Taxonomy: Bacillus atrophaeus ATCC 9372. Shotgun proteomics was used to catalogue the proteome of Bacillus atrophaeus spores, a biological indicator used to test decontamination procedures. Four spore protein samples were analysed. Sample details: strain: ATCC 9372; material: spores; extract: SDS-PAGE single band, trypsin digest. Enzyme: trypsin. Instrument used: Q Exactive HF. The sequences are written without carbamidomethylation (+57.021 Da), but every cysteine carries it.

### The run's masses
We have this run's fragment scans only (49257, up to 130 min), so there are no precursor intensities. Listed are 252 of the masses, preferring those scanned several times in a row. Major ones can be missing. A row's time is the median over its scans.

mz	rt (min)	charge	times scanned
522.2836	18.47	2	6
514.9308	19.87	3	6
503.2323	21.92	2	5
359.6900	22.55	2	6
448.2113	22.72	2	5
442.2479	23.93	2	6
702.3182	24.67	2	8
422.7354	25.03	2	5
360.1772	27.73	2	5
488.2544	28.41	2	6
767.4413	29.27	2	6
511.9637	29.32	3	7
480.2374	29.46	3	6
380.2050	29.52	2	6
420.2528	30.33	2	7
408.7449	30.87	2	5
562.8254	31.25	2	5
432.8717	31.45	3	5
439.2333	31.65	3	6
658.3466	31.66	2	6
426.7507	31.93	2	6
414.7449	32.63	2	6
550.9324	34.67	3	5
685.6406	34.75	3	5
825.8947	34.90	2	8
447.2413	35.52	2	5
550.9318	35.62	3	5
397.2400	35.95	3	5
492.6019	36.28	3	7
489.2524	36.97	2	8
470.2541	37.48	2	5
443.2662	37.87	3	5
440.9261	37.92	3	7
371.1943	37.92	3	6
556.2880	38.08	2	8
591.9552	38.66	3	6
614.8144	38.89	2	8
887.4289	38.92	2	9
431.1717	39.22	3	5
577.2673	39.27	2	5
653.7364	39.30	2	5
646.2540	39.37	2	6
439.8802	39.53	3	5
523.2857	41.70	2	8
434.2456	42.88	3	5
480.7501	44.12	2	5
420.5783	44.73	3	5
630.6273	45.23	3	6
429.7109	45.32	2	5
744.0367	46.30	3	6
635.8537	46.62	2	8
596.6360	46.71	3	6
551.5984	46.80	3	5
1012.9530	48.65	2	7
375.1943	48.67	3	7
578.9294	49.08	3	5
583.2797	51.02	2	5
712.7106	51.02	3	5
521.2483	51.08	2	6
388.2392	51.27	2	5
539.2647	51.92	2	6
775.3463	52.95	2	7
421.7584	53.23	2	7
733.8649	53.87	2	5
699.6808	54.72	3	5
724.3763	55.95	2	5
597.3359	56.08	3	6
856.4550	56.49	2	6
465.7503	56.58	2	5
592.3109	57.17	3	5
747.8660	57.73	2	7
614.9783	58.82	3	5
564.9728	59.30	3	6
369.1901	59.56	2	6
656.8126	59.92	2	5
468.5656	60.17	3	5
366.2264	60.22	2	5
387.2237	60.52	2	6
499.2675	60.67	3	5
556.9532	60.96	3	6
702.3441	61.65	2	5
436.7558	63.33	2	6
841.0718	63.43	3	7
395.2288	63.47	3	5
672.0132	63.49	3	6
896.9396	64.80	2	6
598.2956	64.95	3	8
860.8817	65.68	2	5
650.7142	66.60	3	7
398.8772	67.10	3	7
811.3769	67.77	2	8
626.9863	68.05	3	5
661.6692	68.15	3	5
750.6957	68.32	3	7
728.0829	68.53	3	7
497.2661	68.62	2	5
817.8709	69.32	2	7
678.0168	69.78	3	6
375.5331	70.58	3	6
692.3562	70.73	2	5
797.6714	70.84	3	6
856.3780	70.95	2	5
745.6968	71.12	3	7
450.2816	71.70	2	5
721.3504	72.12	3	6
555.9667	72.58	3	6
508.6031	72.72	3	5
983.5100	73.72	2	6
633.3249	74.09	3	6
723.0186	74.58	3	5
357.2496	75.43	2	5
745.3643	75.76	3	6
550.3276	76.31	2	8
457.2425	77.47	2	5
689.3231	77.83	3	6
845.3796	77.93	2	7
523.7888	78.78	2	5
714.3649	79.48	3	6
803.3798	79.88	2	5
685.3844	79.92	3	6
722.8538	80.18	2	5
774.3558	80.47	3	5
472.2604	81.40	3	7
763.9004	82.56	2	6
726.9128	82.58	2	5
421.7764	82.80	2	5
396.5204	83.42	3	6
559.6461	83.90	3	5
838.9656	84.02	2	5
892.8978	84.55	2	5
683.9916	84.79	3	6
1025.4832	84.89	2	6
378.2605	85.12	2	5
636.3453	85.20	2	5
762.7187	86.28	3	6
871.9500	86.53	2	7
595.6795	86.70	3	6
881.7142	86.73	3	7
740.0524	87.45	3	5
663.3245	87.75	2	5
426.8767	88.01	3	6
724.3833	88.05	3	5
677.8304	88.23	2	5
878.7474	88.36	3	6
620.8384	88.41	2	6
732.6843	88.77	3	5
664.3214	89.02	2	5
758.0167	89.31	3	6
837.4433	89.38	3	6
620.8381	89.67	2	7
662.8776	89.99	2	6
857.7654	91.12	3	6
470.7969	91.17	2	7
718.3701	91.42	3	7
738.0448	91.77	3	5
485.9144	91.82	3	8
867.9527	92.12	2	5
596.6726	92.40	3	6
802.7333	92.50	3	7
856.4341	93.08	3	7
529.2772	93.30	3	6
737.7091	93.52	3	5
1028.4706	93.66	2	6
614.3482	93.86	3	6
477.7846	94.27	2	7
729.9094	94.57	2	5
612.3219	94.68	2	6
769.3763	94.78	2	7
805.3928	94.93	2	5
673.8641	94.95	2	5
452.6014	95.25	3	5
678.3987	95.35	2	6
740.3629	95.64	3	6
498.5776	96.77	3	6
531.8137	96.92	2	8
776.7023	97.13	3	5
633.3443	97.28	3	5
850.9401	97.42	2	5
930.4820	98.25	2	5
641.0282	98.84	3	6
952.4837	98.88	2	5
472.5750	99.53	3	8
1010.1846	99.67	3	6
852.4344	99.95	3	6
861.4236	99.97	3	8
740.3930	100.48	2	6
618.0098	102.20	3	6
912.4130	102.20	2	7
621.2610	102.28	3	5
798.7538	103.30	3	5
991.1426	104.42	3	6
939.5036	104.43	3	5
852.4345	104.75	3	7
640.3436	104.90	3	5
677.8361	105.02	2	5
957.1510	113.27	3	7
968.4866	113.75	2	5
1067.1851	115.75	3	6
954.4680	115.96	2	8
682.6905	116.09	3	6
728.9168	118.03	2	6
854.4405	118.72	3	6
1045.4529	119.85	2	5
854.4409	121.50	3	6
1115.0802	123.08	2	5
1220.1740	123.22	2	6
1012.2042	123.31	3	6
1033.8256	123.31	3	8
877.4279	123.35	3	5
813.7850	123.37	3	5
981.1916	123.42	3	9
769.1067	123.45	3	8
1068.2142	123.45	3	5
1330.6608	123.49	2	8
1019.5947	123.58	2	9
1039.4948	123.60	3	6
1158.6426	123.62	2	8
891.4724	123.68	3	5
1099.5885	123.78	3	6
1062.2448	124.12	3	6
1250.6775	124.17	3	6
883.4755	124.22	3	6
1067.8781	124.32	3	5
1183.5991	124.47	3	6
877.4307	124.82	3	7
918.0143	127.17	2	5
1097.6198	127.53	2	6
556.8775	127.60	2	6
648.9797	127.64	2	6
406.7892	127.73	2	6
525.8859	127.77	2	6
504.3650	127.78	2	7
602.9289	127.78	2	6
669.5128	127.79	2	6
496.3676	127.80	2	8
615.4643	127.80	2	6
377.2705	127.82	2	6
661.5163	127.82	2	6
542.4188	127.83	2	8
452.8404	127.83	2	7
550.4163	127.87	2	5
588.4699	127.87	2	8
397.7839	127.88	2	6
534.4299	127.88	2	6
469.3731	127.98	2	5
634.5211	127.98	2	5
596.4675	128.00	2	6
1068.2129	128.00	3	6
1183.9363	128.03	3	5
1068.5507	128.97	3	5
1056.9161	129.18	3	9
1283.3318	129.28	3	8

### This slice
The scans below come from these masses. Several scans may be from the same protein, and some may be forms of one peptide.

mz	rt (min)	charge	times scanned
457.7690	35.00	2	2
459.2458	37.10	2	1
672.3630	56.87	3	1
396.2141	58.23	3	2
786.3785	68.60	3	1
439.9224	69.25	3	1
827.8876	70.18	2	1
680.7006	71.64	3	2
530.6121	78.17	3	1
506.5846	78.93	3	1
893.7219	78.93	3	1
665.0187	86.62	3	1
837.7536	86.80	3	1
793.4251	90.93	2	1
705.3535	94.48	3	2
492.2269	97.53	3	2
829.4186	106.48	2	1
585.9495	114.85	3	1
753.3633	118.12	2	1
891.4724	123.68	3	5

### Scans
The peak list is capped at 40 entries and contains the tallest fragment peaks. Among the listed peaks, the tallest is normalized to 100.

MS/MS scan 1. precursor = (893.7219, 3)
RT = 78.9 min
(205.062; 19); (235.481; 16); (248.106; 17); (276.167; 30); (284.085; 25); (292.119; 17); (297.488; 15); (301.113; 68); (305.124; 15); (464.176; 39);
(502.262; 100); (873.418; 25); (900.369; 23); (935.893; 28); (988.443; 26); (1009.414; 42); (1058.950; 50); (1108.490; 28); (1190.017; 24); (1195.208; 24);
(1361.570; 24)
Plausible peptides:
1. NGEYVVFAVDSHEEDDAYHPETR - 0.99
Protein: Nicotinamidase (BATR1942_13730, A0ABM5M0I5)
Peak labels:
276.17	y2
502.26	y4
873.42	y7
988.44	y8
1361.57	y11
900.37	y15++
935.89	y16++
1009.41	y17++
1058.95	y18++
1108.49	y19++
1190.02	y20++
301.11	b3
464.18	b4
284.09	b3-NH3

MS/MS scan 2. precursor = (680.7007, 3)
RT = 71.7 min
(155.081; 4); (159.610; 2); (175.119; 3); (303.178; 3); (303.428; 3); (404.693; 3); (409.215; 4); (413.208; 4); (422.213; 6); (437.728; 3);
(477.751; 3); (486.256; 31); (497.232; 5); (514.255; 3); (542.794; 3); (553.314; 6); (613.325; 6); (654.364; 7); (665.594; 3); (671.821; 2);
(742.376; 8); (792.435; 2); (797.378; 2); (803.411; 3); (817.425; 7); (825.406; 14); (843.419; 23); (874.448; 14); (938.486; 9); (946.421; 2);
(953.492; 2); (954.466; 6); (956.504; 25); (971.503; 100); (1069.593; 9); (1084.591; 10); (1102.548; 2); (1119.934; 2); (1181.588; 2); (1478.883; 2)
Plausible peptides:
1. KAEANVETILPGYTHLQR - 0.99
Protein: Argininosuccinate lyase (argH, A0ABM5M037)
Peak labels:
175.12	y1
303.18	y2
553.31	y4
654.36	y5
817.43	y6
409.22	y6++
874.45	y7
437.73	y7++
971.50	y8
486.26	y8++
1084.59	y9
542.79	y9++
514.26	b5
613.33	b6
742.38	b7
843.42	b8
422.21	b8++
956.50	b9
1069.59	b10
953.49	y8-H2O
954.47	y8-NH3
477.75	y8-NH3++
497.23	b5-NH3
825.41	b8-H2O
413.21	b8-H2O++
938.49	b9-H2O
155.08	int(PG)

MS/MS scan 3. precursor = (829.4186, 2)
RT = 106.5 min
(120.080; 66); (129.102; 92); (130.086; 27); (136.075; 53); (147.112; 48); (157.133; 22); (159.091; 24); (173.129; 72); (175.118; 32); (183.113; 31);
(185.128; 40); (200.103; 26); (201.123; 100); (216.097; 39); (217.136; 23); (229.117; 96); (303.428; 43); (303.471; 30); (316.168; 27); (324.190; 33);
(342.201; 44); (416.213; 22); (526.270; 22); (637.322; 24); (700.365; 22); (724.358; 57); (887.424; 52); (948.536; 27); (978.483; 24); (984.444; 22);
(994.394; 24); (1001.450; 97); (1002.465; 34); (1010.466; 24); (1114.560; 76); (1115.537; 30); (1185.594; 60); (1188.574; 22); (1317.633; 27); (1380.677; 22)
Plausible peptides:
1. EVLMALNYSGFNTAK - 0.99
Protein: TasA (BATR1942_10625, A0ABN3ZAA7)
Peak labels:
147.11	y1
637.32	y6
724.36	y7
887.42	y8
1001.45	y9
1114.56	y10
1185.59	y11
229.12	b2
342.20	b3
129.10	y1-H2O
130.09	y1-NH3
416.21	y4-NH3
984.44	y9-NH3
324.19	b3-H2O
526.27	b5-H2O
201.12	a2
157.13	int(AL-CO)
185.13	int(AL)
216.10	int(NT)
316.17	int(LMA)
120.08	imm F
136.08	imm Y

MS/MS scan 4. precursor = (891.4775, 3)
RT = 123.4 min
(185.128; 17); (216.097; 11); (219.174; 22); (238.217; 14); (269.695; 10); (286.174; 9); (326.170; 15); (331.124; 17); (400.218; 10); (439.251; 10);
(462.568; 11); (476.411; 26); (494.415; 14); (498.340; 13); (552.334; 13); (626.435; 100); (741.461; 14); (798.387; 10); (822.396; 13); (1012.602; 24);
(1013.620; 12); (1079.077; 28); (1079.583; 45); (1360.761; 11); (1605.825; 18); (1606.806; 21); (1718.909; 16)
Plausible peptides: unknown
Several fragments fit a peptide of similar m/z: ALTNDPDILLMDEAFSALDPLIRK/3 at m/z 891.14, with b2 185.13, b3 286.17, b4 400.22, y5 626.44, y6 741.46, y14 1605.83, y15 1718.91

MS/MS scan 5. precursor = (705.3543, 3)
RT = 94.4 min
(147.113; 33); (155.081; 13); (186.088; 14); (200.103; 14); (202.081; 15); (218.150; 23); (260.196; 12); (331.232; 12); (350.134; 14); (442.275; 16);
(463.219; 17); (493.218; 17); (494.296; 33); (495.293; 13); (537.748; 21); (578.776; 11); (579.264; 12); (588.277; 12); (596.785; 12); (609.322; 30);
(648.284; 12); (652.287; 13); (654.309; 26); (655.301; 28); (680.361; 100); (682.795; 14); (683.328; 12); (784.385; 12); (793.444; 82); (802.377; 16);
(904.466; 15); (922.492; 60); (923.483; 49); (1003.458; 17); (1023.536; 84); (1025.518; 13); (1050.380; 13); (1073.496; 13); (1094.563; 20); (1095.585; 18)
Plausible peptides:
1. QATKQDFSNATELADYLAK - 0.99
Protein: Argininosuccinate lyase (argH, A0ABM5M037)
Peak labels:
147.11	y1
218.15	y2
331.23	y3
494.30	y4
609.32	y5
680.36	y6
793.44	y7
922.49	y8
1023.54	y9
1094.56	y10
200.10	b2
596.79	b11++
904.47	y8-H2O
655.30	b6-NH3
802.38	b7-NH3
1003.46	b9-NH3
1073.50	b10-H2O
537.75	b10-NH3++
588.28	b11-NH3++
186.09	int(NA)
202.08	int(SN)
350.13	int(DFS)
463.22	int(LADY)

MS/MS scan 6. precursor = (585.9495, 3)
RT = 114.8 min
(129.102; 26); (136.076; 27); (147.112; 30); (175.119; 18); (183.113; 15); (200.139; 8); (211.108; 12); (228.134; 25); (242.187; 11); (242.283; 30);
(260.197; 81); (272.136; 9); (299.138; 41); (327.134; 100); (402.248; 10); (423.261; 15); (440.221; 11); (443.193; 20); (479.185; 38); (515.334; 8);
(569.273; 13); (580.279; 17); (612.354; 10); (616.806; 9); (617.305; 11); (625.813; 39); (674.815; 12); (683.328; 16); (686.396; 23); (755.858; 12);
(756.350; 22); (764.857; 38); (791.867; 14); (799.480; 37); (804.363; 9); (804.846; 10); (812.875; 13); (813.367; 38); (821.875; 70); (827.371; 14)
Plausible peptides: unidentified

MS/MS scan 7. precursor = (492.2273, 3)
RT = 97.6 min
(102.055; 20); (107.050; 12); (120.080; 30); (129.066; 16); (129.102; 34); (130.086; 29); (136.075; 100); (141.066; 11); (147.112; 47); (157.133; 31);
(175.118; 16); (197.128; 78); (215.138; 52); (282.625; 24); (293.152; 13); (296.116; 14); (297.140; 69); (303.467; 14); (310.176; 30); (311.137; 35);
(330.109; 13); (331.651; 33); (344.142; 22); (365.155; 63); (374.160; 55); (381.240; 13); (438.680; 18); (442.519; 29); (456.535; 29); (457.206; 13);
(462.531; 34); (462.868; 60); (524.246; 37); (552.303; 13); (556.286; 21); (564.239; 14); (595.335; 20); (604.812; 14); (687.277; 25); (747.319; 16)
Plausible peptides: no peptide assigned

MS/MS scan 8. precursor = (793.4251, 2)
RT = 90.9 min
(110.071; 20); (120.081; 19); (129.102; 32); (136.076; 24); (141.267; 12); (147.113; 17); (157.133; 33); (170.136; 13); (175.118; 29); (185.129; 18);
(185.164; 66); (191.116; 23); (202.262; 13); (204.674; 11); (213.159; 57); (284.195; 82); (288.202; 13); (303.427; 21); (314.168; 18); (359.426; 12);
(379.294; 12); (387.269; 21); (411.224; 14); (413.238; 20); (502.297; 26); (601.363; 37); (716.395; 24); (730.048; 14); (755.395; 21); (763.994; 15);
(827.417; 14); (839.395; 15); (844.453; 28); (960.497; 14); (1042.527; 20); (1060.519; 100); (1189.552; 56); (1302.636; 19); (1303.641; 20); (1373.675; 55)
Plausible peptides:
1. LVALESEQDVDVIR - 0.99
Protein: Transcription regulator TrmB N-terminal domain-containing protein (BATR1942_00465, A0ABM5LT67)
Peak labels:
175.12	y1
288.20	y2
387.27	y3
502.30	y4
601.36	y5
716.40	y6
844.45	y7
1060.52	y9
1189.55	y10
1302.64	y11
1373.68	y12
213.16	b2
284.20	b3
827.42	y7-NH3
1042.53	y9-H2O
185.16	a2
157.13	int(AL-CO)
185.13	int(AL)
314.17	int(ALE)
413.24	int(VALE)
1303.64	y11 M+1

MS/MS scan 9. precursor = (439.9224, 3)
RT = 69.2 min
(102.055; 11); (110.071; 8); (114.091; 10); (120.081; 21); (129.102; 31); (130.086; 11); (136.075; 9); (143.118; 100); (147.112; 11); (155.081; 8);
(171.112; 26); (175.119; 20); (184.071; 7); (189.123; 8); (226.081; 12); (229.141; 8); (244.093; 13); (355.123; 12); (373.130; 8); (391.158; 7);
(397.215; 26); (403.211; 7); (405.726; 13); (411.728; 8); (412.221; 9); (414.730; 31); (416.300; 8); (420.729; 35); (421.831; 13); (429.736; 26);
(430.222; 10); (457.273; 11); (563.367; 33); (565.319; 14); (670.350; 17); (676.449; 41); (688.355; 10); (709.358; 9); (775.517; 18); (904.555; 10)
Plausible peptides:
1. AVENEVIFLKR - 0.99
Protein: Pseudouridine synthase (BATR1942_12810, A0ABM5M0C6)
Peak labels:
175.12	y1
416.30	y3
563.37	y4
676.45	y5
775.52	y6
904.56	y7
171.11	b2
565.32	y9-H2O++
143.12	a2
226.08	int(EN-H2O)
244.09	int(EN)
102.06	imm E
120.08	imm F

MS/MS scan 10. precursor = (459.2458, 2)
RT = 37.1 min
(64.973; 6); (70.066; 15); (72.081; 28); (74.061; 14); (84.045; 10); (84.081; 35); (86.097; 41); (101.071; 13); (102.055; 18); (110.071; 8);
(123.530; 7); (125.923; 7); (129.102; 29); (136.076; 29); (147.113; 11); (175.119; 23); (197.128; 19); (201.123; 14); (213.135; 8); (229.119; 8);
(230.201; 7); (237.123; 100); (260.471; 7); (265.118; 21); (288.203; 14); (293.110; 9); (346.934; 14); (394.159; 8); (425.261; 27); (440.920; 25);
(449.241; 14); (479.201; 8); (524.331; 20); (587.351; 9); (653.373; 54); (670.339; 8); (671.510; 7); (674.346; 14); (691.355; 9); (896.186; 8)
Plausible peptides:
1. TYEVHLR - 0.99
Protein: Pseudouridine synthase (BATR1942_12810, A0ABM5M0C6)
Peak labels:
175.12	y1
288.20	y2
425.26	y3
524.33	y4
653.37	y5
265.12	b2
394.16	b3
74.06	a1
237.12	a2
201.12	int(EV-CO)
229.12	int(EV)
293.11	int(YE)
72.08	imm V
84.05	imm E-H2O
86.10	imm L/I
102.06	imm E
110.07	imm H
136.08	imm Y

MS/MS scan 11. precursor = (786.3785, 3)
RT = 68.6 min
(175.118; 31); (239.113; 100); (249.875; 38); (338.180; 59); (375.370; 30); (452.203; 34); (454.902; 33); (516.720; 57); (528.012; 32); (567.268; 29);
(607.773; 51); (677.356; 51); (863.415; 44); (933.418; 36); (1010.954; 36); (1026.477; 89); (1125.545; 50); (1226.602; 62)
Plausible peptides:
1. THVDPSEHEVTVYGEPIEYR - 0.90
Protein: Pseudouridine synthase (BATR1942_12810, A0ABM5M0C6)
Peak labels:
175.12	y1
677.36	y5
863.42	y7
1026.48	y8
1125.55	y9
1226.60	y10
239.11	b2
338.18	b3
452.20	b8++
516.72	b9++
607.77	b11-H2O++

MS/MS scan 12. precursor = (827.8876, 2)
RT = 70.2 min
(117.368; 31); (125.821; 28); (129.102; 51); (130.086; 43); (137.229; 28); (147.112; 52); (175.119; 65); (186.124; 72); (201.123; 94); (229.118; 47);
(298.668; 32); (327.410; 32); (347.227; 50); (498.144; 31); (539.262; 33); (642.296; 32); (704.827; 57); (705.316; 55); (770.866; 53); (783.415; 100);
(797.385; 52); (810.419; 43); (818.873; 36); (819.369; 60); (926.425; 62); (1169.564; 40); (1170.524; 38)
Plausible peptides:
1. DLQEDKEGMFDTVK - 0.90
Protein: Argininosuccinate lyase (argH, A0ABM5M037)
Peak labels:
147.11	y1
347.23	y3
797.39	y7
926.43	y8
229.12	b2
129.10	y1-H2O
130.09	y1-NH3
704.83	y12-H2O++
705.32	y12-NH3++
201.12	a2
818.87	prec-H2O++
819.37	prec-NH3++

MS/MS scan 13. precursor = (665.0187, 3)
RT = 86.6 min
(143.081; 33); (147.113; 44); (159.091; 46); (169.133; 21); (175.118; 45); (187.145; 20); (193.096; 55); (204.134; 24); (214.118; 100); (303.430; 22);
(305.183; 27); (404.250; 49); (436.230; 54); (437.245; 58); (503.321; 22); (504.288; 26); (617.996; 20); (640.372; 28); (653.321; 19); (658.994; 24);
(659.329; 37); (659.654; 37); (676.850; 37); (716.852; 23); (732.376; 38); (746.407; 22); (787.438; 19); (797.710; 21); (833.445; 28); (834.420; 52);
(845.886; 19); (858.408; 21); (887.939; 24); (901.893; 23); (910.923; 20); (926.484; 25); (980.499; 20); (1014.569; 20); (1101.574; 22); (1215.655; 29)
Plausible peptides:
1. AAALWQHNSNLFHVVTGK - 0.99
Protein: Transcription regulator TrmB N-terminal domain-containing protein (BATR1942_00465, A0ABM5LT67)
Peak labels:
147.11	y1
204.13	y2
305.18	y3
404.25	y4
503.32	y5
640.37	y6
787.44	y7
1014.57	y9
1215.66	y11
676.85	y12++
143.08	b2
214.12	b3
732.38	y13-NH3++
159.09	imm W

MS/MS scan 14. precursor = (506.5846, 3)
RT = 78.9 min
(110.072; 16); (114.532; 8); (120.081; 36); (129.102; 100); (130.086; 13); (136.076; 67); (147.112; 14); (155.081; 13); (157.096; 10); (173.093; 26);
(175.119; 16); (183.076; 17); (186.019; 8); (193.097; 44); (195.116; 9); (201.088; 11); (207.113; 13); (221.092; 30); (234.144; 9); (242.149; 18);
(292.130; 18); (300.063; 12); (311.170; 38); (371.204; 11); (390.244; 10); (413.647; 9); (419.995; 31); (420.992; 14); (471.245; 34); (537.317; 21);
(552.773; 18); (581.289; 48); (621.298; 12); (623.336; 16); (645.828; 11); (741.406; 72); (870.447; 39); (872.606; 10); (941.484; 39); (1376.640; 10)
Plausible peptides:
1. EAGVGYAEGFFSKR - 0.99
Protein: Bacillithiol biosynthesis deacetylase BshB1 (BATR1942_09100, A0ABM5LY09)
Peak labels:
175.12	y1
390.24	y3
537.32	y4
741.41	y6
371.20	y6++
870.45	y7
941.48	y8
471.25	y8++
552.77	y9++
581.29	y10++
201.09	b2
183.08	b2-H2O
173.09	a2
129.10	int(GV-CO)
157.10	int(GV)
193.10	int(GY-CO)
221.09	int(GY)
292.13	int(GYA)
120.08	imm F
136.08	imm Y

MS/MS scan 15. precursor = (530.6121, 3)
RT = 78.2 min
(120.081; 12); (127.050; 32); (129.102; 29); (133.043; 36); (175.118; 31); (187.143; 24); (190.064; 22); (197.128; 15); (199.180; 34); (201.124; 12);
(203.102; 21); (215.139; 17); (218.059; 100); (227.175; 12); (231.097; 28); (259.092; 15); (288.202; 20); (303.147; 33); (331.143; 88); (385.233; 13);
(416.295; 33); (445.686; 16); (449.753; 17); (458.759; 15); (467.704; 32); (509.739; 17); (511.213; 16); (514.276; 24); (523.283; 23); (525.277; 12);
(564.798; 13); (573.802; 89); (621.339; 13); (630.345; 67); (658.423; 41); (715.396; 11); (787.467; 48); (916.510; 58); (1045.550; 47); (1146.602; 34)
Plausible peptides:
1. CGILTEEEELKIR - 0.99
Protein: Argininosuccinate lyase (argH, A0ABM5M037)
Peak labels:
175.12	y1
288.20	y2
416.30	y3
658.42	y5
787.47	y6
916.51	y7
458.76	y7++
1045.55	y8
523.28	y8++
1146.60	y9
573.80	y9++
630.35	y10++
715.40	y12++
218.06	b2
331.14	b3
385.23	y6-H2O++
449.75	y7-H2O++
514.28	y8-H2O++
564.80	y9-H2O++
621.34	y10-H2O++
133.04	a1
190.06	a2
303.15	a3
187.14	int(LT-CO)
197.13	int(LT-H2O)
199.18	int(IL-CO)
203.10	int(TE-CO)
215.14	int(LT)
227.18	int(IL)
231.10	int(TE)
259.09	int(EE)

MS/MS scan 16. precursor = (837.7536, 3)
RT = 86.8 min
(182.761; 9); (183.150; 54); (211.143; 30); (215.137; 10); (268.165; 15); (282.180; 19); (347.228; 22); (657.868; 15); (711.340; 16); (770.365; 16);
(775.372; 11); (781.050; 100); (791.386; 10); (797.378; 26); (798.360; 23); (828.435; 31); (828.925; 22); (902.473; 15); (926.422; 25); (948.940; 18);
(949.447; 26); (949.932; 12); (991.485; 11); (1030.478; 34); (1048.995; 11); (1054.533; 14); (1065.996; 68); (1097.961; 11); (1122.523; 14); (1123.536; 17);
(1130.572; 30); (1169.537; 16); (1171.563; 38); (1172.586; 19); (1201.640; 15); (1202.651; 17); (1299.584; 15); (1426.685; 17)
Against scan 12, this peptide measures about 856.48 Da heavier. The peaks in common include scan 12's y3, y7 and y8.
Plausible peptides:
1. GLPLAYNKDLQEDKEGMFDTVK - 0.90
Protein: Argininosuccinate lyase (argH, A0ABM5M037)
Peak labels:
347.23	y3
797.38	y7
926.42	y8
1054.53	y9
1169.54	y10
770.37	y13++
948.94	y16++
1030.48	y17++
1066.00	y18++
1122.52	y19++
781.05	y20+++
268.17	b3
282.18	int(PLA)
949.45	y16++ M+1

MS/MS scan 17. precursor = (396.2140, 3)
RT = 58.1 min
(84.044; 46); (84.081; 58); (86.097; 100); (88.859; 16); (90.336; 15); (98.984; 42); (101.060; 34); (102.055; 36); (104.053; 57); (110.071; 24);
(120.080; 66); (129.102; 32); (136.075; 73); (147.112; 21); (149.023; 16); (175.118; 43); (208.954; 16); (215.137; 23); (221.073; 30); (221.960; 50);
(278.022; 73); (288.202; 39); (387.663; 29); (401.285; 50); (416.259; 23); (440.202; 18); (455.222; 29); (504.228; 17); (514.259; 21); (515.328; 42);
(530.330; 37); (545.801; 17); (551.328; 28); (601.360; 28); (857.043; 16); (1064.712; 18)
Plausible peptides:
1. KNPDMAELIR - 0.99
Protein: Argininosuccinate lyase (argH, A0ABM5M037)
Peak labels:
175.12	y1
288.20	y2
401.29	y3
530.33	y4
601.36	y5
455.22	b4
84.04	imm E-H2O
84.08	imm K-NH3
86.10	imm L/I
102.06	imm E
104.05	imm M

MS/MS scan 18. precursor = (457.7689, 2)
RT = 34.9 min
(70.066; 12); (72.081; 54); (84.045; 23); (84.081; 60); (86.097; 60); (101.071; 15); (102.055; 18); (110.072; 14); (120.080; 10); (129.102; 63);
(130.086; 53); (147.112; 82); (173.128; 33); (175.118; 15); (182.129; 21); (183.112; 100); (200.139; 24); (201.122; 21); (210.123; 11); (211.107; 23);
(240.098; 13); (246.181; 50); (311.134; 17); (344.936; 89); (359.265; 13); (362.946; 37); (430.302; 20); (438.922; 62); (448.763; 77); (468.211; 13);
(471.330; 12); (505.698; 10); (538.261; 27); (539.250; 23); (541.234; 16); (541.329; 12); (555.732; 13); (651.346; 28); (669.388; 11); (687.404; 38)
Plausible peptides:
1. QVEQALVK - 0.99
Protein: Argininosuccinate lyase (argH, A0ABM5M037)
Peak labels:
147.11	y1
246.18	y2
359.27	y3
430.30	y4
687.40	y6
129.10	y1-H2O
130.09	y1-NH3
541.33	y5-NH3
669.39	y6-H2O
210.12	b2-H2O
211.11	b2-NH3
468.21	b4-NH3
538.26	b5-H2O
539.25	b5-NH3
651.35	b6-H2O
101.07	a1
200.14	a2
448.76	prec-H2O++
72.08	imm V
84.05	imm E-H2O
84.08	imm K-NH3
86.10	imm L/I
102.06	imm E

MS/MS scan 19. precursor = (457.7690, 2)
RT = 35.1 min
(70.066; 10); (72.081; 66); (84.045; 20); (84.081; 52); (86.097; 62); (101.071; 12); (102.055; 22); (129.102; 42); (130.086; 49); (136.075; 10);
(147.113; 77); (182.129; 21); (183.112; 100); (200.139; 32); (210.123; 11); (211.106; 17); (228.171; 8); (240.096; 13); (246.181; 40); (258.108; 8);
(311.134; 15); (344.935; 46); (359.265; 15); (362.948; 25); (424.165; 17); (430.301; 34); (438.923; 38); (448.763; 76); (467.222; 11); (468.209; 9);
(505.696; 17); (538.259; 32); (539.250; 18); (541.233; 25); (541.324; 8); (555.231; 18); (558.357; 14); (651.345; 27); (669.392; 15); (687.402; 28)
Same precursor as scan 18 and at about the same time. The peaks in common include scan 18's y1, y2, y3, y4 and y6.
Plausible peptides:
1. QVEQALVK - 0.99
Protein: Argininosuccinate lyase (argH, A0ABM5M037)
Peak labels:
147.11	y1
246.18	y2
359.27	y3
430.30	y4
558.36	y5
687.40	y6
129.10	y1-H2O
130.09	y1-NH3
228.17	y2-H2O
669.39	y6-H2O
210.12	b2-H2O
211.11	b2-NH3
467.22	b4-H2O
468.21	b4-NH3
538.26	b5-H2O
539.25	b5-NH3
651.35	b6-H2O
101.07	a1
200.14	a2
448.76	prec-H2O++
240.10	int(EQ-H2O)
258.11	int(EQ)
72.08	imm V
84.05	imm E-H2O
84.08	imm K-NH3
86.10	imm L/I
102.06	imm E

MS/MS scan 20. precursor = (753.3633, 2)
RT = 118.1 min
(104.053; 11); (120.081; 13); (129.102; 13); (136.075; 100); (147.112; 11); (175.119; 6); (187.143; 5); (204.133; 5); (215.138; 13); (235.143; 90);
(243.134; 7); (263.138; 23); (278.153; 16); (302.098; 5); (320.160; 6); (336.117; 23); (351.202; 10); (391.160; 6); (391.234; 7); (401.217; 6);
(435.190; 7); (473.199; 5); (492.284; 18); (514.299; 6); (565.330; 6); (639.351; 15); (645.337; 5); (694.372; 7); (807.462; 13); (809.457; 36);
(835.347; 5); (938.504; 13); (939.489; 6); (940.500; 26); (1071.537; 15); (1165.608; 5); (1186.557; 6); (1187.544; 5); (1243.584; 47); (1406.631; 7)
Plausible peptides:
1. VYGDMMGLFTIMK - 0.99
Protein: Argininosuccinate lyase (argH, A0ABM5M037)
Peak labels:
147.11	y1
278.15	y2
391.23	y3
492.28	y4
639.35	y5
809.46	y7
940.50	y8
1071.54	y9
1186.56	y10
1243.58	y11
263.14	b2
320.16	b3
435.19	b4
129.10	y1-H2O
235.14	a2
187.14	int(TI-CO)
215.14	int(TI)
336.12	int(YGD)
104.05	imm M
120.08	imm F
136.08	imm Y
Likely co-fragmented peptide: ELLKHELVMNLMLETLFGK/3 at m/z 753.42, with y2 204.13, b2 243.13, y3 351.20, y5 565.33, y6 694.37, y7 807.46, y8 938.50

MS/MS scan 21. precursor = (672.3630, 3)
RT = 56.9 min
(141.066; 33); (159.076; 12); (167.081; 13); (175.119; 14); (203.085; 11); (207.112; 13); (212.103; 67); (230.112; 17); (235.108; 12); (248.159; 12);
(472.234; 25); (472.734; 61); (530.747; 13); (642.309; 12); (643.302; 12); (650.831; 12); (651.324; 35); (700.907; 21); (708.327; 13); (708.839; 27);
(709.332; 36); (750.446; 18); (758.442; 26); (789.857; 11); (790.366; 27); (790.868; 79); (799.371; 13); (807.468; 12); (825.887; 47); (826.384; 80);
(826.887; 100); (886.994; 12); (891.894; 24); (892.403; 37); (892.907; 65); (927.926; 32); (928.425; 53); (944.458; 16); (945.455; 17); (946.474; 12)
Plausible peptides:
1. ENSANVSLSNLKPGDKLTK - 0.90
Protein: TasA (BATR1942_10625, A0ABN3ZAA7)
Peak labels:
248.16	y2
758.44	y7
700.91	y13++
750.45	y14++
807.47	y15++

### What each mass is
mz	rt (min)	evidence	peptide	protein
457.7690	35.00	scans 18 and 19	QVEQALVK	argH
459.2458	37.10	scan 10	TYEVHLR	Pseudouridine synthase (A0ABM5M0C6)
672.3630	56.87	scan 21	ENSANVSLSNLKPGDKLTK	TasA (A0ABN3ZAA7)
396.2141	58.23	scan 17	KNPDMAELIR	argH
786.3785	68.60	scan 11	THVDPSEHEVTVYGEPIEYR	Pseudouridine synthase (A0ABM5M0C6)
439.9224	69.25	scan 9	AVENEVIFLKR	Pseudouridine synthase (A0ABM5M0C6)
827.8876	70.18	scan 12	DLQEDKEGMFDTVK	argH
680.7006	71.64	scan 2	KAEANVETILPGYTHLQR	argH
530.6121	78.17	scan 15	CGILTEEEELKIR	argH
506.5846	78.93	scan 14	EAGVGYAEGFFSKR	Bacillithiol biosynthesis deacetylase BshB1 (A0ABM5LY09)
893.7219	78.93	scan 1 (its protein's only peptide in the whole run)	NGEYVVFAVDSHEEDDAYHPETR	Nicotinamidase (A0ABM5M0I5) (rests on one peptide)
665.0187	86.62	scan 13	AAALWQHNSNLFHVVTGK	Transcription regulator TrmB N-terminal domain-containing protein (A0ABM5LT67)
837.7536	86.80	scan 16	GLPLAYNKDLQEDKEGMFDTVK	argH
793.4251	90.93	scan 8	LVALESEQDVDVIR	Transcription regulator TrmB N-terminal domain-containing protein (A0ABM5LT67)
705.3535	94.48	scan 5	QATKQDFSNATELADYLAK	argH
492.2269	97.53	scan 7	unlabelled	-
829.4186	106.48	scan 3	EVLMALNYSGFNTAK	TasA (A0ABN3ZAA7)
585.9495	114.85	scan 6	unlabelled	-
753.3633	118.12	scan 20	VYGDMMGLFTIMK	argH
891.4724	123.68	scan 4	unlabelled	-

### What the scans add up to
- Scans 2, 5, 12, 15, 16, 17, 18, 19 and 20: 8 peptides of Argininosuccinate lyase (argH, A0ABM5M037). These scans cover residues 48-60, 142-159, 284-293, 299-333, 358-376 and 444-451 of its 460 residues.
- Scans 3 and 21: 2 peptides of TasA (BATR1942_10625, A0ABN3ZAA7). These scans cover residues 50-68 and 82-96 of its 260 residues.
- Scans 8 and 13: 2 peptides of Transcription regulator TrmB N-terminal domain-containing protein (BATR1942_00465, A0ABM5LT67). These scans cover residues 96-109 and 249-266 of its 269 residues.
- Scans 9, 10 and 11: 3 peptides of Pseudouridine synthase (BATR1942_12810, A0ABM5M0C6). These scans cover residues 39-58, 132-138 and 196-206 of its 239 residues.